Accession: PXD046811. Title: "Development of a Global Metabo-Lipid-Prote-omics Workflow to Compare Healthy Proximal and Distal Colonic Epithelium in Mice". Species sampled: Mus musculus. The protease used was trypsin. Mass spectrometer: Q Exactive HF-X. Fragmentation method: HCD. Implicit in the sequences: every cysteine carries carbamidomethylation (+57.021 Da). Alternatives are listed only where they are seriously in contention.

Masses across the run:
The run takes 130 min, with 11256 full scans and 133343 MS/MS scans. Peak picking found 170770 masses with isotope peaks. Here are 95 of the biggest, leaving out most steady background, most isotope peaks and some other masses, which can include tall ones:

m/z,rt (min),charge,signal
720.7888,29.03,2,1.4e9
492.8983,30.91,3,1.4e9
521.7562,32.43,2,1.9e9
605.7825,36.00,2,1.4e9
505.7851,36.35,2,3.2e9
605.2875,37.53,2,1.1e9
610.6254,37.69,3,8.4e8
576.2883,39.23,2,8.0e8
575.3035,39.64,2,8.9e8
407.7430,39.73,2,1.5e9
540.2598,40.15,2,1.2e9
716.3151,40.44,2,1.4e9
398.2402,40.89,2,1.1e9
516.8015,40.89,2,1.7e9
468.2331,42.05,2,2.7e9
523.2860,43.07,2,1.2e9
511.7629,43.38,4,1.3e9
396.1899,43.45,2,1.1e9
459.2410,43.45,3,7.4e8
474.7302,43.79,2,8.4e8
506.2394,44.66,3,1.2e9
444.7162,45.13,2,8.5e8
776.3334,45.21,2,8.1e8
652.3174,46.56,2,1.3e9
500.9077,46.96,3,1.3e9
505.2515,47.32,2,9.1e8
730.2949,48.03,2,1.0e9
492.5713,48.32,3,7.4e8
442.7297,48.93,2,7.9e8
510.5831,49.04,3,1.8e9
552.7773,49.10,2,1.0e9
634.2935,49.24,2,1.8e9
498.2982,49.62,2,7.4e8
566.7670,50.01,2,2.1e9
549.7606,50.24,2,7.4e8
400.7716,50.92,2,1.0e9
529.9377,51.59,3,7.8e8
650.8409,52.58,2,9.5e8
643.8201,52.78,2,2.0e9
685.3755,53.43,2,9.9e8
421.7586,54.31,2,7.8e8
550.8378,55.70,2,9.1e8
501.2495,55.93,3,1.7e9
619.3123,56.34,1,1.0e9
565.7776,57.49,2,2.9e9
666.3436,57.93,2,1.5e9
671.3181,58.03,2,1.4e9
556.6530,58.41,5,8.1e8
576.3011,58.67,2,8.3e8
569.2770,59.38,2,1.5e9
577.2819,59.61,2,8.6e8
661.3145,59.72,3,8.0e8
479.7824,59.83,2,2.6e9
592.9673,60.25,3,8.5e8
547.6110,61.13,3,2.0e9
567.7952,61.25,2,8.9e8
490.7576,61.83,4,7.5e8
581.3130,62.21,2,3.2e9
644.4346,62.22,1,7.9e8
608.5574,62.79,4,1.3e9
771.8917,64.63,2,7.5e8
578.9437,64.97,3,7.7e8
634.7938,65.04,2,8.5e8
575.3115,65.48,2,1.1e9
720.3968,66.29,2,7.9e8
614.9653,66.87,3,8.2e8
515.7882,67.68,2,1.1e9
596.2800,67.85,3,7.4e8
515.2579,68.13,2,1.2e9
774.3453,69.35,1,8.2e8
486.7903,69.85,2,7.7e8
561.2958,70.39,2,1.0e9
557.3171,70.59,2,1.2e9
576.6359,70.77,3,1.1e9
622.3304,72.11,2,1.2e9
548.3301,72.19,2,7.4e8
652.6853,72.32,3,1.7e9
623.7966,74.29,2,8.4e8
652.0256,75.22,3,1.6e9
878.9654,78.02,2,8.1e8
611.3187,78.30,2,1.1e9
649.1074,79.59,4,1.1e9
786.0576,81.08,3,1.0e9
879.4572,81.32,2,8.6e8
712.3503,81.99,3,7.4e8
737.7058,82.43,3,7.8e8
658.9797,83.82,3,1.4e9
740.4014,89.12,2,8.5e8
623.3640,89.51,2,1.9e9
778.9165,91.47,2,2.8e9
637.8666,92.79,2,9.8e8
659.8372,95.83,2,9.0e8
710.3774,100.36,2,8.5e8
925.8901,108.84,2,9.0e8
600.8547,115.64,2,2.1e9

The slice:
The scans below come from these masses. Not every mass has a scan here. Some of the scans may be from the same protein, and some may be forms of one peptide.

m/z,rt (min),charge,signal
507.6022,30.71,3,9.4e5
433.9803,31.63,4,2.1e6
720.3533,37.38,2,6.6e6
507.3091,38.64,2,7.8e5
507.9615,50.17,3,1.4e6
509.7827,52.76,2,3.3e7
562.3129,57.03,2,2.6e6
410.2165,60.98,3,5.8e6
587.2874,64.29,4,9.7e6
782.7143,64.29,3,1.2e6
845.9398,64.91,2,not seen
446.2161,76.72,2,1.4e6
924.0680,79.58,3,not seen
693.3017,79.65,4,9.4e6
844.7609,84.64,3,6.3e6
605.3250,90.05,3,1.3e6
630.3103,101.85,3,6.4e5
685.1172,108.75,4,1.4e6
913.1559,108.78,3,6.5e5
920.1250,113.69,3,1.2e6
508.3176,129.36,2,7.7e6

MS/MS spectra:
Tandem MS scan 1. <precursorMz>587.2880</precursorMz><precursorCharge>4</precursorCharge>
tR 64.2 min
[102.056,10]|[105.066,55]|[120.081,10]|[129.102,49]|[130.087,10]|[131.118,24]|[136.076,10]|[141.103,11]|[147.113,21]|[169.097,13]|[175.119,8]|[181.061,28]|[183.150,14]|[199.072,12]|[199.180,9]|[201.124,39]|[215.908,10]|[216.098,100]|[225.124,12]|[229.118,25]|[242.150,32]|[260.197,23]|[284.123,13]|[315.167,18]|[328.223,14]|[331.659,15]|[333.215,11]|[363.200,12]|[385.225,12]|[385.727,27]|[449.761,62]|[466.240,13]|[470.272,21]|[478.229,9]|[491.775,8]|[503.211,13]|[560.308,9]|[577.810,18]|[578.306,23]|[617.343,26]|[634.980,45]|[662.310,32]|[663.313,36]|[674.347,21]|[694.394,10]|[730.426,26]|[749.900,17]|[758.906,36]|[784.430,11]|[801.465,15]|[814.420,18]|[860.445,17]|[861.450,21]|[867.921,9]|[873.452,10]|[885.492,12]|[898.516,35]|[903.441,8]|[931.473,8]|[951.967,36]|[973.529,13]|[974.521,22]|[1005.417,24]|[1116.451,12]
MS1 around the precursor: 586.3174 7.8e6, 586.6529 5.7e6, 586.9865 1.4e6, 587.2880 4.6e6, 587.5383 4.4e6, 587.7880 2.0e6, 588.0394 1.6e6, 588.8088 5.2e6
Candidate peptides:
1) SQVEPADYKADEDPALFHSVK	99%
From: Phosphatidylinositol transfer protein beta isoform (Pitpnb, P53811)
Assigned peaks:
[102.056,10] (imm E)|[105.066,55] (?)|[120.081,10] (imm F)|[129.102,49] (y1-H2O)|[130.087,10] (y1-NH3)|[131.118,24] (?)|[136.076,10] (imm Y)|[141.103,11] (?)|[147.113,21] (y1)|[169.097,13] (?)|[175.119,8] (?)|[181.061,28] (?)|[183.150,14] (?)|[199.072,12] (b2-NH3)|[199.180,9] (?)|[201.124,39] (?)|[215.908,10] (?)|[216.098,100] (b2)|[225.124,12] (?)|[229.118,25] (?)|[242.150,32] (?)|[260.197,23] (?)|[284.123,13] (internal PAD)|[315.167,18] (b3)|[328.223,14] (?)|[331.659,15] (?)|[333.215,11] (y3)|[363.200,12] (?)|[385.225,12] (?)|[385.727,27] (?)|[449.761,62] (y8++)|[466.240,13] (?)|[470.272,21] (y4)|[478.229,9] (internal ADYK)|[491.775,8] (?)|[503.211,13] (?)|[560.308,9] (?)|[577.810,18] (?)|[578.306,23] (?)|[617.343,26] (y5)|[634.980,45] (y17+++)|[662.310,32] (?)|[663.313,36] (?)|[674.347,21] (?)|[694.394,10] (?)|[730.426,26] (y6)|[749.900,17] (?)|[758.906,36] (?)|[784.430,11] (y7-NH3)|[801.465,15] (y7)|[814.420,18] (?)|[860.445,17] (?)|[861.450,21] (?)|[867.921,9] (y15++)|[873.452,10] (?)|[885.492,12] (?)|[898.516,35] (y8)|[903.441,8] (y16++)|[931.473,8] (?)|[951.967,36] (y17++)|[973.529,13] (?)|[974.521,22] (?)|[1005.417,24] (?)|[1116.451,12] (?)

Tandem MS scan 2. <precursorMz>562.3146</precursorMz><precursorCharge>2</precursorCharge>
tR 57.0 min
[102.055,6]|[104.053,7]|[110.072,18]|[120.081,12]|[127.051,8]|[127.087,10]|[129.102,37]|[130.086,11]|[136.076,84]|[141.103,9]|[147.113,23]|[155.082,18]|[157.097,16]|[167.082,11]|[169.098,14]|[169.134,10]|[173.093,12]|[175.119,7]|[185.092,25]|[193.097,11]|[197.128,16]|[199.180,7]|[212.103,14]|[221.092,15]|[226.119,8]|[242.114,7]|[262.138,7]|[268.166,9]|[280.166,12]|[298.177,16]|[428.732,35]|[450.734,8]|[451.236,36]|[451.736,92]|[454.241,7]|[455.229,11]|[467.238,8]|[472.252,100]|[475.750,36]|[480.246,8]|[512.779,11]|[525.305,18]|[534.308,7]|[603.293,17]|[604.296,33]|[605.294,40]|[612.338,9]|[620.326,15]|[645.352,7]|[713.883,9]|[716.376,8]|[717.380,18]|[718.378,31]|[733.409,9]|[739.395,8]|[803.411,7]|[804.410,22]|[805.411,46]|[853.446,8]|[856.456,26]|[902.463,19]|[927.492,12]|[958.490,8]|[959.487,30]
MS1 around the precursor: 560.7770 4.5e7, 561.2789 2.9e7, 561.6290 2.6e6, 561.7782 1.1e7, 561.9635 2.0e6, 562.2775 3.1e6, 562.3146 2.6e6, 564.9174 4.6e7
Candidate peptides:
1) VPAPFSPPPSK	90%
From: NHS-like protein 3 (Nhsl3, A2A7S8)
Assigned peaks:
[102.055,6] (?)|[104.053,7] (?)|[110.072,18] (?)|[120.081,12] (imm F)|[127.051,8] (?)|[127.087,10] (?)|[129.102,37] (y1-H2O)|[130.086,11] (y1-NH3)|[136.076,84] (?)|[141.103,9] (?)|[147.113,23] (y1)|[155.082,18] (?)|[157.097,16] (?)|[167.082,11] (?)|[169.098,14] (?)|[169.134,10] (a2)|[173.093,12] (?)|[175.119,7] (?)|[185.092,25] (?)|[193.097,11] (?)|[197.128,16] (b2)|[199.180,7] (?)|[212.103,14] (?)|[221.092,15] (?)|[226.119,8] (?)|[242.114,7] (?)|[262.138,7] (?)|[268.166,9] (b3)|[280.166,12] (?)|[298.177,16] (?)|[428.732,35] (y8++)|[450.734,8] (?)|[451.236,36] (?)|[451.736,92] (?)|[454.241,7] (?)|[455.229,11] (?)|[467.238,8] (?)|[472.252,100] (?)|[475.750,36] (?)|[480.246,8] (?)|[512.779,11] (y10++)|[525.305,18] (y5)|[534.308,7] (?)|[603.293,17] (?)|[604.296,33] (?)|[605.294,40] (?)|[612.338,9] (y6)|[620.326,15] (?)|[645.352,7] (?)|[713.883,9] (?)|[716.376,8] (?)|[717.380,18] (?)|[718.378,31] (?)|[733.409,9] (?)|[739.395,8] (?)|[803.411,7] (?)|[804.410,22] (?)|[805.411,46] (?)|[853.446,8] (?)|[856.456,26] (y8)|[902.463,19] (?)|[927.492,12] (y9)|[958.490,8] (?)|[959.487,30] (?)
Likely interfering peptide: YGPSLMPGGNK/2 at m/z 560.78, with b2 221.092, y5 472.252, y6 603.293, y7 716.376, y8 803.411

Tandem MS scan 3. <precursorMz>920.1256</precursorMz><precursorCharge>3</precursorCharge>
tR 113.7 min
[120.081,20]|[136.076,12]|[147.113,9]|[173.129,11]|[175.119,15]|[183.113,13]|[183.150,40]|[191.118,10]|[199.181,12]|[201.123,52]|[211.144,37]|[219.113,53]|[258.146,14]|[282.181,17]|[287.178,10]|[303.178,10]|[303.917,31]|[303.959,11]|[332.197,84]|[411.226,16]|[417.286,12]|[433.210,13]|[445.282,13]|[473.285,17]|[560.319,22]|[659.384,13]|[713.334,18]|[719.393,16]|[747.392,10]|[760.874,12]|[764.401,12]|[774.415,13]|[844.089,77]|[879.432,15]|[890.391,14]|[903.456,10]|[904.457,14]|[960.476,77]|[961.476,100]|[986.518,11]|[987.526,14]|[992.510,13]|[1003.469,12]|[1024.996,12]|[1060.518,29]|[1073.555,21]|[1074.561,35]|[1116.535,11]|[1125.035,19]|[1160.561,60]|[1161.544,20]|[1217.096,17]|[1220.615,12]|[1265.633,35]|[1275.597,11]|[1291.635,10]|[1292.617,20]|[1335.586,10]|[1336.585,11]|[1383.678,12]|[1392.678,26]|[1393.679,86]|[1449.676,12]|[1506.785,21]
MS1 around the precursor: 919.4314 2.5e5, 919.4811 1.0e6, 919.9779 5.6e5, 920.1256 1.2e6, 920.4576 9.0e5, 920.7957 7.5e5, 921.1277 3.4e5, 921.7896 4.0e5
Candidate peptides:
1) EVPLAEAQSLAEHYDILCAIETSAK	99%
From: Ras-related protein Rab-43 (Rab43, Q8CG50)
Assigned peaks:
[120.081,20] (?)|[136.076,12] (imm Y)|[147.113,9] (y1)|[173.129,11] (?)|[175.119,15] (?)|[183.113,13] (?)|[183.150,40] (?)|[191.118,10] (?)|[199.181,12] (?)|[201.123,52] (a2)|[211.144,37] (?)|[219.113,53] (?)|[258.146,14] (?)|[282.181,17] (internal PLA)|[287.178,10] (?)|[303.178,10] (?)|[303.917,31] (?)|[303.959,11] (?)|[332.197,84] (?)|[411.226,16] (internal PLAE)|[417.286,12] (?)|[433.210,13] (?)|[445.282,13] (?)|[473.285,17] (?)|[560.319,22] (?)|[659.384,13] (?)|[713.334,18] (?)|[719.393,16] (y7)|[747.392,10] (?)|[760.874,12] (y13++)|[764.401,12] (?)|[774.415,13] (?)|[844.089,77] (y23+++)|[879.432,15] (y8)|[890.391,14] (?)|[903.456,10] (?)|[904.457,14] (?)|[960.476,77] (?)|[961.476,100] (?)|[986.518,11] (?)|[987.526,14] (?)|[992.510,13] (y9)|[1003.469,12] (?)|[1024.996,12] (y18++)|[1060.518,29] (y19++)|[1073.555,21] (?)|[1074.561,35] (?)|[1116.535,11] (y20-NH3++)|[1125.035,19] (y20++)|[1160.561,60] (y21++)|[1161.544,20] (?)|[1217.096,17] (y22++)|[1220.615,12] (y11)|[1265.633,35] (y23++)|[1275.597,11] (?)|[1291.635,10] (?)|[1292.617,20] (?)|[1335.586,10] (?)|[1336.585,11] (?)|[1383.678,12] (y12)|[1392.678,26] (?)|[1393.679,86] (?)|[1449.676,12] (?)|[1506.785,21] (?)

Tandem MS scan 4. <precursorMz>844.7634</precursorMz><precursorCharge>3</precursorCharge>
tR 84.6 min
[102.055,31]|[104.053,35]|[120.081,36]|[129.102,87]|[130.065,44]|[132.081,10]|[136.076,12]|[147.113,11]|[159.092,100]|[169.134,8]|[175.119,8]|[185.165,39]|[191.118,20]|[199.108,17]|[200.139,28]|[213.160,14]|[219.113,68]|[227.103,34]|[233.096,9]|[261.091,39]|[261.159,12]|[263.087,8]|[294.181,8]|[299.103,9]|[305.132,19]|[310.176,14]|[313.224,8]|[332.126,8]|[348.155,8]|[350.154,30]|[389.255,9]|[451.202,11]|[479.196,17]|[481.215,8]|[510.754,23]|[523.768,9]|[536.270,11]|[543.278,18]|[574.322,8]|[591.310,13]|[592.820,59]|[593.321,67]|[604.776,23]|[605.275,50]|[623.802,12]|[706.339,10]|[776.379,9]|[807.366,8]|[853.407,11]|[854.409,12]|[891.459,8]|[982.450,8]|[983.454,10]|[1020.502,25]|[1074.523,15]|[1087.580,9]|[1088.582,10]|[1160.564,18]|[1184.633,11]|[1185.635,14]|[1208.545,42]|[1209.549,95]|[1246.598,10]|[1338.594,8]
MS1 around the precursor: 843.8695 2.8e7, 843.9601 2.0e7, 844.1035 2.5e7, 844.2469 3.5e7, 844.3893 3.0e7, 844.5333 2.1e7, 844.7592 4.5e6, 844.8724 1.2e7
Candidate peptides: no confident match
Part of the spectrum fits: FAMEPEEFDSDTLR/2 at m/z 843.87, with y1 175.119, b2 219.113, b3 350.154, b4 479.196, y5 591.310, y6 706.339, y7 853.407, y8 982.450, y10 1208.545

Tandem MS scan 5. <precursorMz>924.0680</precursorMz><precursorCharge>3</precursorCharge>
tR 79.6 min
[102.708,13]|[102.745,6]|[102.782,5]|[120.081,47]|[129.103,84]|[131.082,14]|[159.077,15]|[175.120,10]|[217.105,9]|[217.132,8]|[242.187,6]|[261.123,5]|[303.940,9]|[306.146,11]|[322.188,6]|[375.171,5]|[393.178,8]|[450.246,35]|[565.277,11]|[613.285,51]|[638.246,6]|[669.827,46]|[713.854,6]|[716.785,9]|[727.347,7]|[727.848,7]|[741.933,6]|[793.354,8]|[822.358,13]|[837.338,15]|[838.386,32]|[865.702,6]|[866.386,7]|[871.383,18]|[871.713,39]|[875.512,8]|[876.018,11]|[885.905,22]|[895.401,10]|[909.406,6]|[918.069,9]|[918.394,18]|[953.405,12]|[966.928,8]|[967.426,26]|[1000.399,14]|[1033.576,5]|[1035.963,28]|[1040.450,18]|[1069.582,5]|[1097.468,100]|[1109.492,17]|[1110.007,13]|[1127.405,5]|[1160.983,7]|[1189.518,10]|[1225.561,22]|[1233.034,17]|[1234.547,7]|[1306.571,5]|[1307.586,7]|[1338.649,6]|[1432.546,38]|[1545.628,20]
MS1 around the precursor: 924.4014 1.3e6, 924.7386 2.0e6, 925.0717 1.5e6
Candidate peptides:
1) SAFSCFHYSTEDIKGSDCIDQFR	99%
From: Mitochondrial intermembrane space import and assembly protein 40 (Chchd4, Q8VEA4)
Assigned peaks:
[102.708,13] (?)|[102.745,6] (?)|[102.782,5] (?)|[120.081,47] (imm F)|[129.103,84] (?)|[131.082,14] (a2)|[159.077,15] (b2)|[175.120,10] (y1)|[217.105,9] (?)|[217.132,8] (?)|[242.187,6] (internal IK)|[261.123,5] (?)|[303.940,9] (?)|[306.146,11] (b3)|[322.188,6] (y2)|[375.171,5] (b4-H2O)|[393.178,8] (b4)|[450.246,35] (y3)|[565.277,11] (y4)|[613.285,51] (y10++)|[638.246,6] (?)|[669.827,46] (y11++)|[713.854,6] (?)|[716.785,9] (b12++)|[727.347,7] (y12++)|[727.848,7] (y12++ isotope)|[741.933,6] (?)|[793.354,8] (?)|[822.358,13] (y20+++)|[837.338,15] (b7)|[838.386,32] (y6)|[865.702,6] (?)|[866.386,7] (?)|[871.383,18] (y21+++)|[871.713,39] (y21+++ isotope)|[875.512,8] (?)|[876.018,11] (?)|[885.905,22] (y15++)|[895.401,10] (?)|[909.406,6] (b16++)|[918.069,9] (parent-H2O+++)|[918.394,18] (parent-NH3+++)|[953.405,12] (y7)|[966.928,8] (?)|[967.426,26] (y16++)|[1000.399,14] (b8)|[1033.576,5] (?)|[1035.963,28] (y17++)|[1040.450,18] (y8)|[1069.582,5] (?)|[1097.468,100] (y9)|[1109.492,17] (y18++)|[1110.007,13] (?)|[1127.405,5] (?)|[1160.983,7] (b20++)|[1189.518,10] (y19++)|[1225.561,22] (y10)|[1233.034,17] (y20++)|[1234.547,7] (?)|[1306.571,5] (y21++)|[1307.586,7] (?)|[1338.649,6] (y11)|[1432.546,38] (b12)|[1545.628,20] (b13)

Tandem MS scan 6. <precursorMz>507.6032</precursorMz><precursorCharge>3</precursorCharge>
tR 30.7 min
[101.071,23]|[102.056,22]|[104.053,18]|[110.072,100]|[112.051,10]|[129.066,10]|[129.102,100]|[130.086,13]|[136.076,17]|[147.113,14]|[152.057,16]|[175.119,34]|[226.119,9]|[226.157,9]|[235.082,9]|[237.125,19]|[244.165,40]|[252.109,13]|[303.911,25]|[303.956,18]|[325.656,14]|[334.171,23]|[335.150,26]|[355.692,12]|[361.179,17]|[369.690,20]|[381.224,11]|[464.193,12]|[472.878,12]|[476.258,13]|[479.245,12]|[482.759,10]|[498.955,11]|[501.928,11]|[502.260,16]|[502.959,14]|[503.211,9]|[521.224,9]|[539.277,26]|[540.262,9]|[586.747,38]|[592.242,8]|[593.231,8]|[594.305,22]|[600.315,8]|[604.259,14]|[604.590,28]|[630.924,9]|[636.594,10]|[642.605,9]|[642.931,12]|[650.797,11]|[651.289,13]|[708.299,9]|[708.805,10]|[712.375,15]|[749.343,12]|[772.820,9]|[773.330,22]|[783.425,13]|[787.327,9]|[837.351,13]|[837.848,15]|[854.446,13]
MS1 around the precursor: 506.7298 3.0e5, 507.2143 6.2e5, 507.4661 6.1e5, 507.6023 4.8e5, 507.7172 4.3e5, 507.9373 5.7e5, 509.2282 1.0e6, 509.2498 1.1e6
Candidate peptides:
1) KCLHQAASMIHPK	90%
From: CCR4-NOT transcription complex subunit 10 (Cnot10, Q8BH15)
Assigned peaks:
[101.071,23] (imm Q)|[102.056,22] (?)|[104.053,18] (imm M)|[110.072,100] (imm H)|[112.051,10] (?)|[129.066,10] (?)|[129.102,100] (y1-H2O)|[130.086,13] (y1-NH3)|[136.076,17] (?)|[147.113,14] (y1)|[152.057,16] (?)|[175.119,34] (?)|[226.119,9] (?)|[226.157,9] (y2-H2O)|[235.082,9] (?)|[237.125,19] (?)|[244.165,40] (y2)|[252.109,13] (?)|[303.911,25] (?)|[303.956,18] (?)|[325.656,14] (b5-NH3++)|[334.171,23] (b5++)|[335.150,26] (?)|[355.692,12] (?)|[361.179,17] (b6-NH3++)|[369.690,20] (b6++)|[381.224,11] (y3)|[464.193,12] (?)|[472.878,12] (?)|[476.258,13] (?)|[479.245,12] (internal MIHP)|[482.759,10] (y9-H2O++)|[498.955,11] (?)|[501.928,11] (parent-NH3+++)|[502.260,16] (parent-NH3+++ isotope)|[502.959,14] (?)|[503.211,9] (?)|[521.224,9] (?)|[539.277,26] (b4)|[540.262,9] (?)|[586.747,38] (?)|[592.242,8] (?)|[593.231,8] (?)|[594.305,22] (?)|[600.315,8] (?)|[604.259,14] (?)|[604.590,28] (?)|[630.924,9] (?)|[636.594,10] (?)|[642.605,9] (?)|[642.931,12] (?)|[650.797,11] (?)|[651.289,13] (?)|[708.299,9] (?)|[708.805,10] (?)|[712.375,15] (y6)|[749.343,12] (?)|[772.820,9] (?)|[773.330,22] (?)|[783.425,13] (y7)|[787.327,9] (?)|[837.351,13] (?)|[837.848,15] (?)|[854.446,13] (y8)

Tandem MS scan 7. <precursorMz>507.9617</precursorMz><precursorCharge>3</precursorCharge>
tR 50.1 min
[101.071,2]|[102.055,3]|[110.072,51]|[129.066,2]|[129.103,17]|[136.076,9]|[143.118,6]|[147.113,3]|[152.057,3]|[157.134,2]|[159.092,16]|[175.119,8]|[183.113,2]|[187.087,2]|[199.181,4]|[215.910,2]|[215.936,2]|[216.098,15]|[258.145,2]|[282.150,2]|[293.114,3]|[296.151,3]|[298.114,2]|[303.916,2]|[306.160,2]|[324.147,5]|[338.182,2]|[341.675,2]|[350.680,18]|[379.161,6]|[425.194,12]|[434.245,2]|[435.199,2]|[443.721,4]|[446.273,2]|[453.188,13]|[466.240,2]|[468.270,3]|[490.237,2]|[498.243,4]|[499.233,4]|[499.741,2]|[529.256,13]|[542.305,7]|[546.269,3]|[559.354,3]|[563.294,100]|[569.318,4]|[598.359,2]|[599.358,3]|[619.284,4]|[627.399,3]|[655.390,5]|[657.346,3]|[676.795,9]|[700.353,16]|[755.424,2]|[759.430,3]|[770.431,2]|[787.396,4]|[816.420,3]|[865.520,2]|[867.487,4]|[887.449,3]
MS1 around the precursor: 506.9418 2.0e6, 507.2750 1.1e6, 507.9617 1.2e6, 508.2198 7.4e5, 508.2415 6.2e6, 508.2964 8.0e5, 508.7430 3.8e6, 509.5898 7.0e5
Candidate peptides:
1) RIGTNLPLKPCPR	90%
From: Mitochondrial fission regulator 1-like (Mtfr1l, Q9CWE0)
Assigned peaks:
[101.071,2] (?)|[102.055,3] (?)|[110.072,51] (?)|[129.066,2] (?)|[129.103,17] (?)|[136.076,9] (?)|[143.118,6] (?)|[147.113,3] (?)|[152.057,3] (?)|[157.134,2] (?)|[159.092,16] (?)|[175.119,8] (y1)|[183.113,2] (?)|[187.087,2] (?)|[199.181,4] (?)|[215.910,2] (?)|[215.936,2] (?)|[216.098,15] (?)|[258.145,2] (?)|[282.150,2] (?)|[293.114,3] (?)|[296.151,3] (?)|[298.114,2] (?)|[303.916,2] (?)|[306.160,2] (?)|[324.147,5] (?)|[338.182,2] (?)|[341.675,2] (?)|[350.680,18] (?)|[379.161,6] (?)|[425.194,12] (?)|[434.245,2] (y7++)|[435.199,2] (?)|[443.721,4] (?)|[446.273,2] (?)|[453.188,13] (?)|[466.240,2] (?)|[468.270,3] (?)|[490.237,2] (?)|[498.243,4] (?)|[499.233,4] (?)|[499.741,2] (?)|[529.256,13] (y4)|[542.305,7] (b5)|[546.269,3] (?)|[559.354,3] (?)|[563.294,100] (?)|[569.318,4] (?)|[598.359,2] (?)|[599.358,3] (?)|[619.284,4] (?)|[627.399,3] (?)|[655.390,5] (b6)|[657.346,3] (y5)|[676.795,9] (?)|[700.353,16] (?)|[755.424,2] (?)|[759.430,3] (?)|[770.431,2] (y6)|[787.396,4] (?)|[816.420,3] (?)|[865.520,2] (b8)|[867.487,4] (y7)|[887.449,3] (?)

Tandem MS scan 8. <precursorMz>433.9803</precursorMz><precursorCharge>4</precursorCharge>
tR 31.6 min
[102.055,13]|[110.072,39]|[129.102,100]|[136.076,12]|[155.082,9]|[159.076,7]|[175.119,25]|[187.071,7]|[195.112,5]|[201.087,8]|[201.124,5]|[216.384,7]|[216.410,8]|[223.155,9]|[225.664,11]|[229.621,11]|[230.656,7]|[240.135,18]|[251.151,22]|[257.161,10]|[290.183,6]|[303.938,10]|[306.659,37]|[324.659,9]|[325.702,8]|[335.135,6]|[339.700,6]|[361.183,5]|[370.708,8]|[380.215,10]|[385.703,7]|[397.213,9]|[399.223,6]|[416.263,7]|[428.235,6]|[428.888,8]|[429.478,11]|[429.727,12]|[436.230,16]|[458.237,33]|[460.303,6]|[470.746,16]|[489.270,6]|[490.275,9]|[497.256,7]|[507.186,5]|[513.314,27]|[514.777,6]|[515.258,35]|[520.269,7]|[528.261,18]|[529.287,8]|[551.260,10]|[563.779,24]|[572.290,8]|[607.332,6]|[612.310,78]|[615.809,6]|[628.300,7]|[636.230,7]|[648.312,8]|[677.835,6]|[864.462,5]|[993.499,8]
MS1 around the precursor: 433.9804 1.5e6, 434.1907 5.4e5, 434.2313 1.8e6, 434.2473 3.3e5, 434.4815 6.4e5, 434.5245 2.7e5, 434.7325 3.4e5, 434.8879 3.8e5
Candidate peptides:
1) HLKVEADAEKPGPADR	99%
From: Rho guanine nucleotide exchange factor 1 (Arhgef1, Q61210)
Assigned peaks:
[102.055,13] (imm E)|[110.072,39] (imm H)|[129.102,100] (?)|[136.076,12] (?)|[155.082,9] (internal PG)|[159.076,7] (internal AD-CO)|[175.119,25] (y1)|[187.071,7] (internal AD)|[195.112,5] (?)|[201.087,8] (internal EA)|[201.124,5] (?)|[216.384,7] (?)|[216.410,8] (?)|[223.155,9] (a2)|[225.664,11] (?)|[229.621,11] (y4++)|[230.656,7] (b4-H2O++)|[240.135,18] (?)|[251.151,22] (b2)|[257.161,10] (?)|[290.183,6] (?)|[303.938,10] (?)|[306.659,37] (y6++)|[324.659,9] (?)|[325.702,8] (?)|[335.135,6] (?)|[339.700,6] (b6++)|[361.183,5] (y3)|[370.708,8] (y7++)|[380.215,10] (?)|[385.703,7] (?)|[397.213,9] (b7++)|[399.223,6] (?)|[416.263,7] (?)|[428.235,6] (?)|[428.888,8] (?)|[429.478,11] (parent-H2O++++)|[429.727,12] (parent-NH3++++)|[436.230,16] (?)|[458.237,33] (y4)|[460.303,6] (b4-H2O)|[470.746,16] (y9++)|[489.270,6] (?)|[490.275,9] (?)|[497.256,7] (b9++)|[507.186,5] (?)|[513.314,27] (?)|[514.777,6] (?)|[515.258,35] (y5)|[520.269,7] (b15+++)|[528.261,18] (y10++)|[529.287,8] (?)|[551.260,10] (?)|[563.779,24] (y11++)|[572.290,8] (?)|[607.332,6] (?)|[612.310,78] (y6)|[615.809,6] (?)|[628.300,7] (y12++)|[636.230,7] (?)|[648.312,8] (?)|[677.835,6] (y13++)|[864.462,5] (b8)|[993.499,8] (b9)

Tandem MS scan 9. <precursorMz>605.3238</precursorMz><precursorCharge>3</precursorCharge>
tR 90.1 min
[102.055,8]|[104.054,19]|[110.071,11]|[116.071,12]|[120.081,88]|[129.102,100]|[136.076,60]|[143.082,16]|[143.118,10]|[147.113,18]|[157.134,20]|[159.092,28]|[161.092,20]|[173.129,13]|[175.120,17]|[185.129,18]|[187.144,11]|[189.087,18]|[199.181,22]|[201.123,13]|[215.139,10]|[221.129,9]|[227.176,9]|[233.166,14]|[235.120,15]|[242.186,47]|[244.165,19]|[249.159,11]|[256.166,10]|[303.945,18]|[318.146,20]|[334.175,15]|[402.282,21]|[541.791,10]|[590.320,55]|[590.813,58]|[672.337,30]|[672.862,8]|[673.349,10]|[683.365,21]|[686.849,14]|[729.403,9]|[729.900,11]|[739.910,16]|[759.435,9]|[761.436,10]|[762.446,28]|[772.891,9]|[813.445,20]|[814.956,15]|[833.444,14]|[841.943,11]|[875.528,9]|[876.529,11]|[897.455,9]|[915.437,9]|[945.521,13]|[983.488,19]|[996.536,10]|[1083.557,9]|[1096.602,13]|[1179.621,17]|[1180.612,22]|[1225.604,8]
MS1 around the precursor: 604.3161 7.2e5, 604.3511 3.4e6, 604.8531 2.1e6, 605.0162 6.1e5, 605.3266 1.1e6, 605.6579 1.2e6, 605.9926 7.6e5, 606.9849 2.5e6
Candidate peptides:
1) STFLSVPHWIEDVRK	99%
From: Ras-related protein Rab-43 (Rab43, Q8CG50)
Assigned peaks:
[102.055,8] (imm E)|[104.054,19] (?)|[110.071,11] (imm H)|[116.071,12] (?)|[120.081,88] (imm F)|[129.102,100] (y1-H2O)|[136.076,60] (?)|[143.082,16] (?)|[143.118,10] (?)|[147.113,18] (y1)|[157.134,20] (?)|[159.092,28] (imm W)|[161.092,20] (a2)|[173.129,13] (?)|[175.120,17] (?)|[185.129,18] (?)|[187.144,11] (?)|[189.087,18] (b2)|[199.181,22] (?)|[201.123,13] (?)|[215.139,10] (?)|[221.129,9] (?)|[227.176,9] (?)|[233.166,14] (?)|[235.120,15] (?)|[242.186,47] (?)|[244.165,19] (?)|[249.159,11] (?)|[256.166,10] (?)|[303.945,18] (?)|[318.146,20] (b3-H2O)|[334.175,15] (?)|[402.282,21] (y3)|[541.791,10] (y8++)|[590.320,55] (y9++)|[590.813,58] (?)|[672.337,30] (?)|[672.862,8] (?)|[673.349,10] (?)|[683.365,21] (y11++)|[686.849,14] (?)|[729.403,9] (?)|[729.900,11] (?)|[739.910,16] (y12++)|[759.435,9] (y6)|[761.436,10] (?)|[762.446,28] (?)|[772.891,9] (?)|[813.445,20] (y13++)|[814.956,15] (?)|[833.444,14] (?)|[841.943,11] (?)|[875.528,9] (?)|[876.529,11] (?)|[897.455,9] (?)|[915.437,9] (?)|[945.521,13] (y7)|[983.488,19] (?)|[996.536,10] (?)|[1083.557,9] (?)|[1096.602,13] (?)|[1179.621,17] (y9)|[1180.612,22] (?)|[1225.604,8] (?)

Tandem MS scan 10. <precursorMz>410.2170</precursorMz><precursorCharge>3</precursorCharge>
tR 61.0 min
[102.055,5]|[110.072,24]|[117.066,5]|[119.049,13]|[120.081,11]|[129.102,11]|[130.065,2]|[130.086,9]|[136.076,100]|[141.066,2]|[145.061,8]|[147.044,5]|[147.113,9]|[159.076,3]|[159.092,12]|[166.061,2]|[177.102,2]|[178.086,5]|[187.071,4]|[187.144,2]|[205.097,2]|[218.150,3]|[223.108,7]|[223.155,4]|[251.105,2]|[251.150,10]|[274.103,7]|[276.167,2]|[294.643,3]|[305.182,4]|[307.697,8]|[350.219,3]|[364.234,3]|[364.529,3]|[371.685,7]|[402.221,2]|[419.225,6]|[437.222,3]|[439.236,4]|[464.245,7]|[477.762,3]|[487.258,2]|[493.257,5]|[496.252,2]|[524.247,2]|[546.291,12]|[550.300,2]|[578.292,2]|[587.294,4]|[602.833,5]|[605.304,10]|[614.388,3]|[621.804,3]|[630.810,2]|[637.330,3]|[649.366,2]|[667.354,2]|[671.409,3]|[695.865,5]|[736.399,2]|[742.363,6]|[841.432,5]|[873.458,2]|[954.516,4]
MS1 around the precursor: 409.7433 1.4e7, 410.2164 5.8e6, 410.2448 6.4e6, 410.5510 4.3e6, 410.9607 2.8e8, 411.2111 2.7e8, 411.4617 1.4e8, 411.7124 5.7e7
Candidate peptides: not identified
Part of the spectrum fits: YSGELHLVHWNSAK/4 at m/z 410.96, with y1 147.113, y2 218.150, y3 305.182, y4 419.225, y5 605.304, y6 742.363, y7 841.432, y8 954.516

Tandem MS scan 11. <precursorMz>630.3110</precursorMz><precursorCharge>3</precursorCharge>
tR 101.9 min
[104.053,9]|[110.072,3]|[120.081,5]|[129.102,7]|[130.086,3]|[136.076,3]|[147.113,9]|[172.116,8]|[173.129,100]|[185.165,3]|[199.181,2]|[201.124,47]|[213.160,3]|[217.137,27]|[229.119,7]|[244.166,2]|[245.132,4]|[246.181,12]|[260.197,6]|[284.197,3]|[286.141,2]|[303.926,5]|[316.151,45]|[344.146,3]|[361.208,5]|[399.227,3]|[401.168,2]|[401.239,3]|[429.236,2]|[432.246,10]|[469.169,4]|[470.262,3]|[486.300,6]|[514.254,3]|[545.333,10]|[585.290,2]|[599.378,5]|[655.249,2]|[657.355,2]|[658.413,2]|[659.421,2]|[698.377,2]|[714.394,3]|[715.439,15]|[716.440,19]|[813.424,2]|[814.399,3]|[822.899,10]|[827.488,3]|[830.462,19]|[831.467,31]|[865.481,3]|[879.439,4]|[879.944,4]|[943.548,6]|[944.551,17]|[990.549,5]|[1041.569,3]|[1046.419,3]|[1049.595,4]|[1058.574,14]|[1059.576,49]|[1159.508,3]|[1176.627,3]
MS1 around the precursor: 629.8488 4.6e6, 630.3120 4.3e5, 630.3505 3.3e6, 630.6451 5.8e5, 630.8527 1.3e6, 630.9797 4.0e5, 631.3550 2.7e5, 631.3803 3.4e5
Candidate peptides:
1) MISDEHWYLDLPELK	99%
From: M-phase phosphoprotein 6 (Mphosph6, Q9D1Q1)
Assigned peaks:
[104.053,9] (imm M)|[110.072,3] (imm H)|[120.081,5] (?)|[129.102,7] (y1-H2O)|[130.086,3] (y1-NH3)|[136.076,3] (imm Y)|[147.113,9] (y1)|[172.116,8] (?)|[173.129,100] (?)|[185.165,3] (?)|[199.181,2] (?)|[201.124,47] (?)|[213.160,3] (?)|[217.137,27] (a2)|[229.119,7] (?)|[244.166,2] (?)|[245.132,4] (b2)|[246.181,12] (?)|[260.197,6] (y2)|[284.197,3] (?)|[286.141,2] (?)|[303.926,5] (?)|[316.151,45] (?)|[344.146,3] (?)|[361.208,5] (?)|[399.227,3] (?)|[401.168,2] (?)|[401.239,3] (?)|[429.236,2] (?)|[432.246,10] (?)|[469.169,4] (?)|[470.262,3] (?)|[486.300,6] (y4)|[514.254,3] (?)|[545.333,10] (?)|[585.290,2] (?)|[599.378,5] (y5)|[655.249,2] (?)|[657.355,2] (y10++)|[658.413,2] (?)|[659.421,2] (?)|[698.377,2] (?)|[714.394,3] (y6)|[715.439,15] (?)|[716.440,19] (?)|[813.424,2] (?)|[814.399,3] (?)|[822.899,10] (y13++)|[827.488,3] (y7)|[830.462,19] (?)|[831.467,31] (?)|[865.481,3] (?)|[879.439,4] (y14++)|[879.944,4] (y14++ isotope)|[943.548,6] (?)|[944.551,17] (?)|[990.549,5] (y8)|[1041.569,3] (?)|[1046.419,3] (?)|[1049.595,4] (?)|[1058.574,14] (?)|[1059.576,49] (?)|[1159.508,3] (?)|[1176.627,3] (y9)
Likely interfering peptide: SLDLDGIIADVK/2 at m/z 629.85, with b2 201.124, y2 246.181, b3 316.151, y3 361.208, b4 429.236, y4 432.246, y5 545.333, y6 658.413, y7 715.439, y8 830.462, y9 943.548, y10 1058.574

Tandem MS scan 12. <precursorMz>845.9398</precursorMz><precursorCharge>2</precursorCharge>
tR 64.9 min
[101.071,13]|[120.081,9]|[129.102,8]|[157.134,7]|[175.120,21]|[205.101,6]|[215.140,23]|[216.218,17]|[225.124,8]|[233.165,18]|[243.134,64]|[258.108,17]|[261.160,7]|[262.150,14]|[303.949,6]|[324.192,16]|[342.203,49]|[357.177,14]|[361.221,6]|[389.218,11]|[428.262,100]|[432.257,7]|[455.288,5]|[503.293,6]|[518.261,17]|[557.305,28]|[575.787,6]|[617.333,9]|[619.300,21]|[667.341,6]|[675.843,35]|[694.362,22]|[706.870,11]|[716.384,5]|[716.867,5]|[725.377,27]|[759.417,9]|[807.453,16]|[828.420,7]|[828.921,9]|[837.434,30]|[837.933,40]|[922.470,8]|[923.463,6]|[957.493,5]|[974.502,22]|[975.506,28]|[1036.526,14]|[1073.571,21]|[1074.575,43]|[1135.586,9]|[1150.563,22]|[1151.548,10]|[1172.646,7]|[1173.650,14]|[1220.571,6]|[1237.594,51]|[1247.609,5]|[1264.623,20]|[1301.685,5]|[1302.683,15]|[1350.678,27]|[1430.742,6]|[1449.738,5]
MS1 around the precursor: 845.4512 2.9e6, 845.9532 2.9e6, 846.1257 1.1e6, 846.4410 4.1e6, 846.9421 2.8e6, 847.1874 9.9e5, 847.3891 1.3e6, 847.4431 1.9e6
Candidate peptides:
1) FIQEVVQSQQAAVSR isolated at M+1	90%
From: Rho guanine nucleotide exchange factor 1 (Arhgef1, Q61210)
Assigned peaks:
[101.071,13] (imm Q)|[120.081,9] (imm F)|[129.102,8] (?)|[157.134,7] (?)|[175.120,21] (y1)|[205.101,6] (?)|[215.140,23] (?)|[216.218,17] (?)|[225.124,8] (?)|[233.165,18] (a2)|[243.134,64] (?)|[258.108,17] (?)|[261.160,7] (b2)|[262.150,14] (y2)|[303.949,6] (?)|[324.192,16] (?)|[342.203,49] (?)|[357.177,14] (?)|[361.221,6] (y3)|[389.218,11] (b3)|[428.262,100] (?)|[432.257,7] (y4)|[455.288,5] (?)|[503.293,6] (y5)|[518.261,17] (b4)|[557.305,28] (?)|[575.787,6] (?)|[617.333,9] (b5)|[619.300,21] (?)|[667.341,6] (?)|[675.843,35] (?)|[694.362,22] (?)|[706.870,11] (y13-NH3++)|[716.384,5] (?)|[716.867,5] (?)|[725.377,27] (?)|[759.417,9] (y7)|[807.453,16] (?)|[828.420,7] (y8-H2O)|[828.921,9] (?)|[837.434,30] (?)|[837.933,40] (?)|[922.470,8] (?)|[923.463,6] (?)|[957.493,5] (?)|[974.502,22] (y9)|[975.506,28] (y9 isotope)|[1036.526,14] (?)|[1073.571,21] (y10)|[1074.575,43] (y10 isotope)|[1135.586,9] (?)|[1150.563,22] (?)|[1151.548,10] (?)|[1172.646,7] (y11)|[1173.650,14] (y11 isotope)|[1220.571,6] (?)|[1237.594,51] (?)|[1247.609,5] (?)|[1264.623,20] (?)|[1301.685,5] (y12)|[1302.683,15] (y12 isotope)|[1350.678,27] (?)|[1430.742,6] (?)|[1449.738,5] (?)

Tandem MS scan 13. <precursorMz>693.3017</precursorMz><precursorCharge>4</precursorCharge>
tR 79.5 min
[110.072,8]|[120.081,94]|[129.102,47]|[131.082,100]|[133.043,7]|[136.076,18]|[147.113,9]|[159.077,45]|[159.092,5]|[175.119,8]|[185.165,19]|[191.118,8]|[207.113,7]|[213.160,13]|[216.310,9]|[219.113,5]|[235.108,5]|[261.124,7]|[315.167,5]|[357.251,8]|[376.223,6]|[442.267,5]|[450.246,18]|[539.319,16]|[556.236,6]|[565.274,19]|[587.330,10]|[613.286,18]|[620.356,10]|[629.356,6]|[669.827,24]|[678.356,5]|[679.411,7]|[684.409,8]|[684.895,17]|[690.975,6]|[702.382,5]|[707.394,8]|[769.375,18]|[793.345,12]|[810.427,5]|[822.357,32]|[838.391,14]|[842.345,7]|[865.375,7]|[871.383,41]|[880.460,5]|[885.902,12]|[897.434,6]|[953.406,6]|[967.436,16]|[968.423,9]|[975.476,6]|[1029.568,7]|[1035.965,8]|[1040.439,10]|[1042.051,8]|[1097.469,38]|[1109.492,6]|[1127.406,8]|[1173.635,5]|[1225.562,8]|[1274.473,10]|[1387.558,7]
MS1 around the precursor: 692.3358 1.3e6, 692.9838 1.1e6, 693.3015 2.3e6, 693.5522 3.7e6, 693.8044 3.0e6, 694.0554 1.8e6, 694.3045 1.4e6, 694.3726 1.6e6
The same neutral mass as scan 5, in a different charge state and at about the same time. Shared peaks include that scan's y10++, y11++, y15++, y16++, y17++, y18++, y20+++ and y21+++.
Candidate peptides:
1) SAFSCFHYSTEDIKGSDCIDQFR	99%
From: Mitochondrial intermembrane space import and assembly protein 40 (Chchd4, Q8VEA4)
Assigned peaks:
[110.072,8] (imm H)|[120.081,94] (imm F)|[129.102,47] (?)|[131.082,100] (a2)|[133.043,7] (imm C(cam))|[136.076,18] (imm Y)|[147.113,9] (?)|[159.077,45] (b2)|[159.092,5] (?)|[175.119,8] (y1)|[185.165,19] (?)|[191.118,8] (internal AF-CO)|[207.113,7] (internal FS-CO)|[213.160,13] (?)|[216.310,9] (?)|[219.113,5] (internal AF)|[235.108,5] (internal FS)|[261.124,7] (?)|[315.167,5] (?)|[357.251,8] (?)|[376.223,6] (?)|[442.267,5] (?)|[450.246,18] (y3)|[539.319,16] (?)|[556.236,6] (?)|[565.274,19] (y4)|[587.330,10] (?)|[613.286,18] (y10++)|[620.356,10] (?)|[629.356,6] (?)|[669.827,24] (y11++)|[678.356,5] (y5)|[679.411,7] (?)|[684.409,8] (?)|[684.895,17] (?)|[690.975,6] (y17+++)|[702.382,5] (?)|[707.394,8] (?)|[769.375,18] (?)|[793.345,12] (y19+++)|[810.427,5] (?)|[822.357,32] (y20+++)|[838.391,14] (y6)|[842.345,7] (?)|[865.375,7] (?)|[871.383,41] (y21+++)|[880.460,5] (?)|[885.902,12] (y15++)|[897.434,6] (?)|[953.406,6] (y7)|[967.436,16] (y16++)|[968.423,9] (?)|[975.476,6] (?)|[1029.568,7] (?)|[1035.965,8] (y17++)|[1040.439,10] (y8)|[1042.051,8] (?)|[1097.469,38] (y9)|[1109.492,6] (y18++)|[1127.406,8] (?)|[1173.635,5] (?)|[1225.562,8] (y10)|[1274.473,10] (?)|[1387.558,7] (?)

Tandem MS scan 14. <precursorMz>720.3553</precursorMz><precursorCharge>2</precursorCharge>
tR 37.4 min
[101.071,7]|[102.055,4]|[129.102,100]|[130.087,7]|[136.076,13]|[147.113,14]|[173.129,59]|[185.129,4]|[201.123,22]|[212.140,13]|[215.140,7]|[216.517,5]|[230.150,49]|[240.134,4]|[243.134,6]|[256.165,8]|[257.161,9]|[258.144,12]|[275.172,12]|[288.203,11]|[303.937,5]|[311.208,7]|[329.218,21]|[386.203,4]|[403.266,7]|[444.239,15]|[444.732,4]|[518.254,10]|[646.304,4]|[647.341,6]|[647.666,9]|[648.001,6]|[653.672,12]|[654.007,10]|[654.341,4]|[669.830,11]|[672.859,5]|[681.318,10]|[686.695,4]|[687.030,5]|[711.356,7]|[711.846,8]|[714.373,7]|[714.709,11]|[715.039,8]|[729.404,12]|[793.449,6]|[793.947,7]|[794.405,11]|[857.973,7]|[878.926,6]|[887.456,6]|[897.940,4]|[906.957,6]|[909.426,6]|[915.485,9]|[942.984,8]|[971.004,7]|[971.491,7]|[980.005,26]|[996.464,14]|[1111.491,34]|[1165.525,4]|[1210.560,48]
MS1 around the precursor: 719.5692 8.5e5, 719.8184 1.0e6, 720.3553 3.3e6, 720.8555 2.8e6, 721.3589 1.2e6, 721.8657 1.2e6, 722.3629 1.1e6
Candidate peptides:
1) TKVDSDLYNEQK	99%
From: GTP-binding protein (Ifi47, Q61635)
Assigned peaks:
[101.071,7] (imm Q)|[102.055,4] (imm E)|[129.102,100] (y1-H2O)|[130.087,7] (y1-NH3)|[136.076,13] (imm Y)|[147.113,14] (y1)|[173.129,59] (?)|[185.129,4] (?)|[201.123,22] (?)|[212.140,13] (b2-H2O)|[215.140,7] (?)|[216.517,5] (?)|[230.150,49] (b2)|[240.134,4] (?)|[243.134,6] (?)|[256.165,8] (?)|[257.161,9] (y2-H2O)|[258.144,12] (y2-NH3)|[275.172,12] (y2)|[288.203,11] (?)|[303.937,5] (?)|[311.208,7] (b3-H2O)|[329.218,21] (b3)|[386.203,4] (y3-H2O)|[403.266,7] (?)|[444.239,15] (?)|[444.732,4] (?)|[518.254,10] (y4)|[646.304,4] (b6)|[647.341,6] (?)|[647.666,9] (?)|[648.001,6] (?)|[653.672,12] (?)|[654.007,10] (?)|[654.341,4] (?)|[669.830,11] (y11++)|[672.859,5] (?)|[681.318,10] (y5)|[686.695,4] (?)|[687.030,5] (?)|[711.356,7] (parent-H2O++)|[711.846,8] (parent-NH3++)|[714.373,7] (?)|[714.709,11] (?)|[715.039,8] (?)|[729.404,12] (?)|[793.449,6] (?)|[793.947,7] (?)|[794.405,11] (y6)|[857.973,7] (?)|[878.926,6] (?)|[887.456,6] (?)|[897.940,4] (?)|[906.957,6] (?)|[909.426,6] (y7)|[915.485,9] (?)|[942.984,8] (?)|[971.004,7] (?)|[971.491,7] (?)|[980.005,26] (?)|[996.464,14] (y8)|[1111.491,34] (y9)|[1165.525,4] (?)|[1210.560,48] (y10)

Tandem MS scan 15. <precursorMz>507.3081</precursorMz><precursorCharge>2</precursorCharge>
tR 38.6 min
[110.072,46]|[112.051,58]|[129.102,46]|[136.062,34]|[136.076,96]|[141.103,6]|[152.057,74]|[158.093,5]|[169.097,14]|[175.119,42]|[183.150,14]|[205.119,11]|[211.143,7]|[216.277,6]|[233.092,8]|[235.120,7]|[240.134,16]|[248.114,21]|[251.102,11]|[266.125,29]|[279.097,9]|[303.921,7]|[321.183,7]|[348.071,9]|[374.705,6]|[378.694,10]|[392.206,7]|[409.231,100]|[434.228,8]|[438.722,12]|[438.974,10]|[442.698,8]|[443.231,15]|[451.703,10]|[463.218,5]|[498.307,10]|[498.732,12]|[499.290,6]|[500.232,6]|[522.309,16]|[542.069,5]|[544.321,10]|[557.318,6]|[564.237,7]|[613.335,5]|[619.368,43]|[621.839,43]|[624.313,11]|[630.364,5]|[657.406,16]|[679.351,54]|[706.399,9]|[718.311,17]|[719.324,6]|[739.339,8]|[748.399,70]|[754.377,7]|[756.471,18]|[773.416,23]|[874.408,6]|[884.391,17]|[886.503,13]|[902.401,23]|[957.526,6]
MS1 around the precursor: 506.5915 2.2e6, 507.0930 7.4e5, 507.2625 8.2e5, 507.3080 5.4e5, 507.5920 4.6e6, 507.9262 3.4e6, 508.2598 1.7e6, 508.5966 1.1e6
Candidate peptides:
1) EKVLQQIR	90%
From: GTP-binding protein (Ifi47, Q61635)
Assigned peaks:
[110.072,46] (?)|[112.051,58] (?)|[129.102,46] (?)|[136.062,34] (?)|[136.076,96] (?)|[141.103,6] (?)|[152.057,74] (?)|[158.093,5] (y1-NH3)|[169.097,14] (?)|[175.119,42] (y1)|[183.150,14] (?)|[205.119,11] (?)|[211.143,7] (?)|[216.277,6] (?)|[233.092,8] (?)|[235.120,7] (?)|[240.134,16] (b2-H2O)|[248.114,21] (?)|[251.102,11] (?)|[266.125,29] (?)|[279.097,9] (?)|[303.921,7] (?)|[321.183,7] (?)|[348.071,9] (?)|[374.705,6] (?)|[378.694,10] (?)|[392.206,7] (?)|[409.231,100] (?)|[434.228,8] (?)|[438.722,12] (?)|[438.974,10] (?)|[442.698,8] (?)|[443.231,15] (?)|[451.703,10] (?)|[463.218,5] (?)|[498.307,10] (parent-H2O++)|[498.732,12] (?)|[499.290,6] (?)|[500.232,6] (?)|[522.309,16] (?)|[542.069,5] (?)|[544.321,10] (y4)|[557.318,6] (?)|[564.237,7] (?)|[613.335,5] (?)|[619.368,43] (?)|[621.839,43] (?)|[624.313,11] (?)|[630.364,5] (?)|[657.406,16] (y5)|[679.351,54] (?)|[706.399,9] (?)|[718.311,17] (?)|[719.324,6] (?)|[739.339,8] (?)|[748.399,70] (?)|[754.377,7] (?)|[756.471,18] (y6)|[773.416,23] (?)|[874.408,6] (?)|[884.391,17] (?)|[886.503,13] (?)|[902.401,23] (?)|[957.526,6] (?)

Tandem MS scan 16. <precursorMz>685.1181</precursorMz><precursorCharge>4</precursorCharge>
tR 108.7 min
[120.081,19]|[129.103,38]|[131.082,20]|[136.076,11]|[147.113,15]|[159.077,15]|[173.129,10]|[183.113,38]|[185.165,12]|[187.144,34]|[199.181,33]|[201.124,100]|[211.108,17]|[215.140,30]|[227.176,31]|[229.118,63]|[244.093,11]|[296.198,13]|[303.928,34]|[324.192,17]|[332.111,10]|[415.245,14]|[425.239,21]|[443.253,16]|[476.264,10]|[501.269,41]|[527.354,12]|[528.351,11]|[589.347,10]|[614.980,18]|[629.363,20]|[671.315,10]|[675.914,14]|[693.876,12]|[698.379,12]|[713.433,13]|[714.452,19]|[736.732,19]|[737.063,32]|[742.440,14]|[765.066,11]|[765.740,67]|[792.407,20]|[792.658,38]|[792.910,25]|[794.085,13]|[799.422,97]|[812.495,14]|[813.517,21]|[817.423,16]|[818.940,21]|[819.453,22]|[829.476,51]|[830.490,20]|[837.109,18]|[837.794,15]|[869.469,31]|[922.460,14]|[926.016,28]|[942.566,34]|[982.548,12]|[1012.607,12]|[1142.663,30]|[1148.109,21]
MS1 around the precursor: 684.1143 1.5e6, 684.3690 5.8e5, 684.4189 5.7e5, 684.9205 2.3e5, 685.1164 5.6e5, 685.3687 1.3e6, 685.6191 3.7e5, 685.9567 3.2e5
Candidate peptides:
1) EVITSDELLTHLGNCLLSIKPQEK	99%
From: Ubiquitin carboxyl-terminal hydrolase MINDY-1 (Mindy1, Q76LS9)
Assigned peaks:
[120.081,19] (?)|[129.103,38] (y1-H2O)|[131.082,20] (?)|[136.076,11] (?)|[147.113,15] (y1)|[159.077,15] (?)|[173.129,10] (?)|[183.113,38] (?)|[185.165,12] (?)|[187.144,34] (internal IT-CO)|[199.181,33] (internal LL-CO)|[201.124,100] (a2)|[211.108,17] (b2-H2O)|[215.140,30] (internal IT)|[227.176,31] (internal LL)|[229.118,63] (b2)|[244.093,11] (?)|[296.198,13] (?)|[303.928,34] (?)|[324.192,17] (b3-H2O)|[332.111,10] (internal SDE)|[415.245,14] (y7++)|[425.239,21] (b4-H2O)|[443.253,16] (b4)|[476.264,10] (?)|[501.269,41] (y4)|[527.354,12] (?)|[528.351,11] (?)|[589.347,10] (?)|[614.980,18] (?)|[629.363,20] (y5)|[671.315,10] (?)|[675.914,14] (?)|[693.876,12] (y12++)|[698.379,12] (y18+++)|[713.433,13] (?)|[714.452,19] (?)|[736.732,19] (y19+++)|[737.063,32] (y19+++ isotope)|[742.440,14] (y6)|[765.066,11] (?)|[765.740,67] (y20+++)|[792.407,20] (?)|[792.658,38] (?)|[792.910,25] (?)|[794.085,13] (?)|[799.422,97] (y21+++)|[812.495,14] (?)|[813.517,21] (?)|[817.423,16] (?)|[818.940,21] (y14++)|[819.453,22] (?)|[829.476,51] (y7)|[830.490,20] (?)|[837.109,18] (y22+++)|[837.794,15] (?)|[869.469,31] (y15++)|[922.460,14] (?)|[926.016,28] (y16++)|[942.566,34] (y8)|[982.548,12] (y17++)|[1012.607,12] (?)|[1142.663,30] (?)|[1148.109,21] (y20++)

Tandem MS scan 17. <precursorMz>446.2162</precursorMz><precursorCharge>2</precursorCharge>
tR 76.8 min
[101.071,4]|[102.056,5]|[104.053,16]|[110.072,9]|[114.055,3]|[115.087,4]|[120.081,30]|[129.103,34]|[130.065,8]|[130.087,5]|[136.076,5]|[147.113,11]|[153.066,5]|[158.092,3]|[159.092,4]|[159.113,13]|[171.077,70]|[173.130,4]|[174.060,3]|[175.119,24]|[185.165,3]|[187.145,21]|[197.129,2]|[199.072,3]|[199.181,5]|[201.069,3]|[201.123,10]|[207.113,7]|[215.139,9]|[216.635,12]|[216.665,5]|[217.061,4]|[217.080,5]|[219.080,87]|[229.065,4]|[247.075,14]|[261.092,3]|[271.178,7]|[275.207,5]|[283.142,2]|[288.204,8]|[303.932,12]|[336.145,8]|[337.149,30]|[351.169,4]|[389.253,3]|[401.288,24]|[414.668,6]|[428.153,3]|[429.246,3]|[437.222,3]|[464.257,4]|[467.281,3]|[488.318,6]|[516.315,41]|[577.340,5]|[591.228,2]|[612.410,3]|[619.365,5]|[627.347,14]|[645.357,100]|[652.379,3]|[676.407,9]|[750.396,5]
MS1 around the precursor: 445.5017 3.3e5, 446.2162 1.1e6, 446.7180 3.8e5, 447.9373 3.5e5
Candidate peptides:
1) DMEDLLR	99%
From: Rho guanine nucleotide exchange factor 1 (Arhgef1, Q61210)
Assigned peaks:
[101.071,4] (?)|[102.056,5] (imm E)|[104.053,16] (imm M)|[110.072,9] (?)|[114.055,3] (?)|[115.087,4] (?)|[120.081,30] (?)|[129.103,34] (?)|[130.065,8] (?)|[130.087,5] (?)|[136.076,5] (?)|[147.113,11] (?)|[153.066,5] (?)|[158.092,3] (y1-NH3)|[159.092,4] (?)|[159.113,13] (?)|[171.077,70] (?)|[173.130,4] (?)|[174.060,3] (?)|[175.119,24] (y1)|[185.165,3] (?)|[187.145,21] (?)|[197.129,2] (?)|[199.072,3] (?)|[199.181,5] (?)|[201.069,3] (?)|[201.123,10] (?)|[207.113,7] (?)|[215.139,9] (?)|[216.635,12] (?)|[216.665,5] (?)|[217.061,4] (?)|[217.080,5] (?)|[219.080,87] (a2)|[229.065,4] (b2-H2O)|[247.075,14] (b2)|[261.092,3] (internal ME)|[271.178,7] (y2-NH3)|[275.207,5] (?)|[283.142,2] (?)|[288.204,8] (y2)|[303.932,12] (?)|[336.145,8] (?)|[337.149,30] (?)|[351.169,4] (?)|[389.253,3] (?)|[401.288,24] (y3)|[414.668,6] (?)|[428.153,3] (?)|[429.246,3] (?)|[437.222,3] (?)|[464.257,4] (?)|[467.281,3] (?)|[488.318,6] (?)|[516.315,41] (y4)|[577.340,5] (?)|[591.228,2] (?)|[612.410,3] (?)|[619.365,5] (?)|[627.347,14] (y5-H2O)|[645.357,100] (y5)|[652.379,3] (?)|[676.407,9] (?)|[750.396,5] (?)

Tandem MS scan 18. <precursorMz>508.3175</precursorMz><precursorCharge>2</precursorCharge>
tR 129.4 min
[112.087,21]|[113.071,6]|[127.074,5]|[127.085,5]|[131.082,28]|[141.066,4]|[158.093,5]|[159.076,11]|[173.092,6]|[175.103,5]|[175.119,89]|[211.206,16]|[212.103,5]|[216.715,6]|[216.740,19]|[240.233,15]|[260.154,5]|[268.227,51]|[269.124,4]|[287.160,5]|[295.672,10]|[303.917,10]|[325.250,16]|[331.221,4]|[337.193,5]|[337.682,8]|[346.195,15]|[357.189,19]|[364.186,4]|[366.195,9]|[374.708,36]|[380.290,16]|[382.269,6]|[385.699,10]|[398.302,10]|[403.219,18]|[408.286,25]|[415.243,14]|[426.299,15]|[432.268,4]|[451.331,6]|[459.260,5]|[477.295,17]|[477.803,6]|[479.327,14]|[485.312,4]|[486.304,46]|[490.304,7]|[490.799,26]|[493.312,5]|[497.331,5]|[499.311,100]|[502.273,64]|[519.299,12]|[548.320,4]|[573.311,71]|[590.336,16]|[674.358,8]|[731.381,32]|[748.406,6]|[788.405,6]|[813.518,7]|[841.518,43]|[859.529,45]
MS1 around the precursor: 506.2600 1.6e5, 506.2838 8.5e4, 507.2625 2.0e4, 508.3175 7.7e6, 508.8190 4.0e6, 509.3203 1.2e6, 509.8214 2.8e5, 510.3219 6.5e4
Candidate peptides:
1) [Myristoyl]-GGTASTRR	90%
From: MICOS complex subunit Mic19 (Chchd3, Q9CRB9)
Assigned peaks:
[112.087,21] (imm R-NH3)|[113.071,6] (?)|[127.074,5] (?)|[127.085,5] (?)|[131.082,28] (internal GT-CO)|[141.066,4] (internal GT-H2O)|[158.093,5] (y1-NH3)|[159.076,11] (internal GT)|[173.092,6] (internal TA)|[175.103,5] (?)|[175.119,89] (y1)|[211.206,16] (?)|[212.103,5] (?)|[216.715,6] (?)|[216.740,19] (?)|[240.233,15] (a1)|[260.154,5] (y4++)|[268.227,51] (b1)|[269.124,4] (?)|[287.160,5] (y5-NH3++)|[295.672,10] (y5++)|[303.917,10] (?)|[325.250,16] (b2)|[331.221,4] (y2)|[337.193,5] (y6-H2O++)|[337.682,8] (y6-NH3++)|[346.195,15] (y6++)|[357.189,19] (?)|[364.186,4] (?)|[366.195,9] (y7-NH3++)|[374.708,36] (y7++)|[380.290,16] (?)|[382.269,6] (?)|[385.699,10] (?)|[398.302,10] (a3)|[403.219,18] (?)|[408.286,25] (b3-H2O)|[415.243,14] (y3-NH3)|[426.299,15] (b3)|[432.268,4] (y3)|[451.331,6] (?)|[459.260,5] (?)|[477.295,17] (?)|[477.803,6] (?)|[479.327,14] (b4-H2O)|[485.312,4] (?)|[486.304,46] (?)|[490.304,7] (?)|[490.799,26] (?)|[493.312,5] (?)|[497.331,5] (b4)|[499.311,100] (parent-H2O++)|[502.273,64] (y4-NH3)|[519.299,12] (y4)|[548.320,4] (?)|[573.311,71] (y5-NH3)|[590.336,16] (y5)|[674.358,8] (y6-NH3)|[731.381,32] (y7-NH3)|[748.406,6] (y7)|[788.405,6] (?)|[813.518,7] (a7)|[841.518,43] (b7)|[859.529,45] (?)

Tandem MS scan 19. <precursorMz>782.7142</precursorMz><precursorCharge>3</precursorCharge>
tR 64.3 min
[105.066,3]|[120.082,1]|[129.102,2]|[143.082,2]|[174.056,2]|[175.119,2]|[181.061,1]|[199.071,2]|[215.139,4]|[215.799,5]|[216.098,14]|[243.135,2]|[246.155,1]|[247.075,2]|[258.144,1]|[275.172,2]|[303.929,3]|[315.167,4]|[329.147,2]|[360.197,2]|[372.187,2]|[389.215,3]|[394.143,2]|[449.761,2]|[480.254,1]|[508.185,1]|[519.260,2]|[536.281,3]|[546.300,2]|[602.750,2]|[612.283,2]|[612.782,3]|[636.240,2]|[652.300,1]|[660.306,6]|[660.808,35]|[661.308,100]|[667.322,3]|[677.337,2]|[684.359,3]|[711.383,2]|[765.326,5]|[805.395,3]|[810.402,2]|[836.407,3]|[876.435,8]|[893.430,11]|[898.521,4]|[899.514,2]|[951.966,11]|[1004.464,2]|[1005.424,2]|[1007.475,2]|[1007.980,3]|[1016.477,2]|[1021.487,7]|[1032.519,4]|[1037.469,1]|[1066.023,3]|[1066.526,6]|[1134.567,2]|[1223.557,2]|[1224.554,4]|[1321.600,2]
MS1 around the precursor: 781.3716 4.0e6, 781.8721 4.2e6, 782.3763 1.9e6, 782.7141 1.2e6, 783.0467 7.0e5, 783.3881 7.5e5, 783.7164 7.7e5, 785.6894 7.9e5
Same neutral mass as scan 1, in a different charge state and at about the same time. Shared peaks include that scan's b2, b3, y8, y8++ and y17++.
Candidate peptides:
1) SQVEPADYKADEDPALFHSVK	90%
From: Phosphatidylinositol transfer protein beta isoform (Pitpnb, P53811)
Assigned peaks:
[105.066,3] (?)|[120.082,1] (imm F)|[129.102,2] (y1-H2O)|[143.082,2] (?)|[174.056,2] (?)|[175.119,2] (?)|[181.061,1] (?)|[199.071,2] (b2-NH3)|[215.139,4] (?)|[215.799,5] (?)|[216.098,14] (b2)|[243.135,2] (?)|[246.155,1] (?)|[247.075,2] (?)|[258.144,1] (?)|[275.172,2] (?)|[303.929,3] (?)|[315.167,4] (b3)|[329.147,2] (?)|[360.197,2] (?)|[372.187,2] (?)|[389.215,3] (?)|[394.143,2] (?)|[449.761,2] (y8++)|[480.254,1] (?)|[508.185,1] (?)|[519.260,2] (?)|[536.281,3] (?)|[546.300,2] (?)|[602.750,2] (?)|[612.283,2] (?)|[612.782,3] (?)|[636.240,2] (?)|[652.300,1] (?)|[660.306,6] (?)|[660.808,35] (?)|[661.308,100] (?)|[667.322,3] (?)|[677.337,2] (?)|[684.359,3] (?)|[711.383,2] (?)|[765.326,5] (?)|[805.395,3] (?)|[810.402,2] (y14++)|[836.407,3] (?)|[876.435,8] (?)|[893.430,11] (?)|[898.521,4] (y8)|[899.514,2] (?)|[951.966,11] (y17++)|[1004.464,2] (?)|[1005.424,2] (?)|[1007.475,2] (b18++)|[1007.980,3] (y18-NH3++)|[1016.477,2] (y18++)|[1021.487,7] (?)|[1032.519,4] (?)|[1037.469,1] (?)|[1066.023,3] (y19++)|[1066.526,6] (y19++ isotope)|[1134.567,2] (?)|[1223.557,2] (?)|[1224.554,4] (?)|[1321.600,2] (?)

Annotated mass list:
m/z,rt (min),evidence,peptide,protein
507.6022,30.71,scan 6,KCLHQAASMIHPK,Cnot10
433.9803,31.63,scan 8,HLKVEADAEKPGPADR,Arhgef1
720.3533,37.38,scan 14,TKVDSDLYNEQK,Ifi47
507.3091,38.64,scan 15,EKVLQQIR,Ifi47
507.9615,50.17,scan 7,RIGTNLPLKPCPR,Mtfr1l
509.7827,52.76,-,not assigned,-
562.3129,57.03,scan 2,VPAPFSPPPSK,Nhsl3
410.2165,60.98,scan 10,not assigned,-
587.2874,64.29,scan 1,SQVEPADYKADEDPALFHSVK,Pitpnb
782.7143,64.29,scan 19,SQVEPADYKADEDPALFHSVK,Pitpnb
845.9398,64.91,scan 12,FIQEVVQSQQAAVSR isolated at M+1,Arhgef1
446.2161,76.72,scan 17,DMEDLLR,Arhgef1
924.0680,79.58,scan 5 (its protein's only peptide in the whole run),SAFSCFHYSTEDIKGSDCIDQFR,Chchd4 (rests on one peptide)
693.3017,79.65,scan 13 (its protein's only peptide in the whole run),SAFSCFHYSTEDIKGSDCIDQFR,Chchd4 (rests on one peptide)
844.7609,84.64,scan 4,not assigned,-
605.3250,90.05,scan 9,STFLSVPHWIEDVRK,Rab43
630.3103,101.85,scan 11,MISDEHWYLDLPELK,Mphosph6
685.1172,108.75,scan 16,EVITSDELLTHLGNCLLSIKPQEK,Mindy1
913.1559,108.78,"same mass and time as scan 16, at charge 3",EVITSDELLTHLGNCLLSIKPQEK,Mindy1
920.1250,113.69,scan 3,EVPLAEAQSLAEHYDILCAIETSAK,Rab43
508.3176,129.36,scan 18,[Myristoyl]-GGTASTRR,Chchd3

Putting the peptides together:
- Scans 3 and 9: 2 peptides of Ras-related protein Rab-43 (Rab43, Q8CG50). These scans cover residues 102-116 and 138-162 of its 210 residues.
- Scans 8, 12 and 17: 3 peptides of Rho guanine nucleotide exchange factor 1 (Arhgef1, Q61210). These scans cover residues 136-150, 284-299 and 607-613 of its 920 residues.
- Scans 14 and 15: 2 peptides of GTP-binding protein (Ifi47, Q61635). These scans cover residues 188-199 and 208-215 of its 420 residues.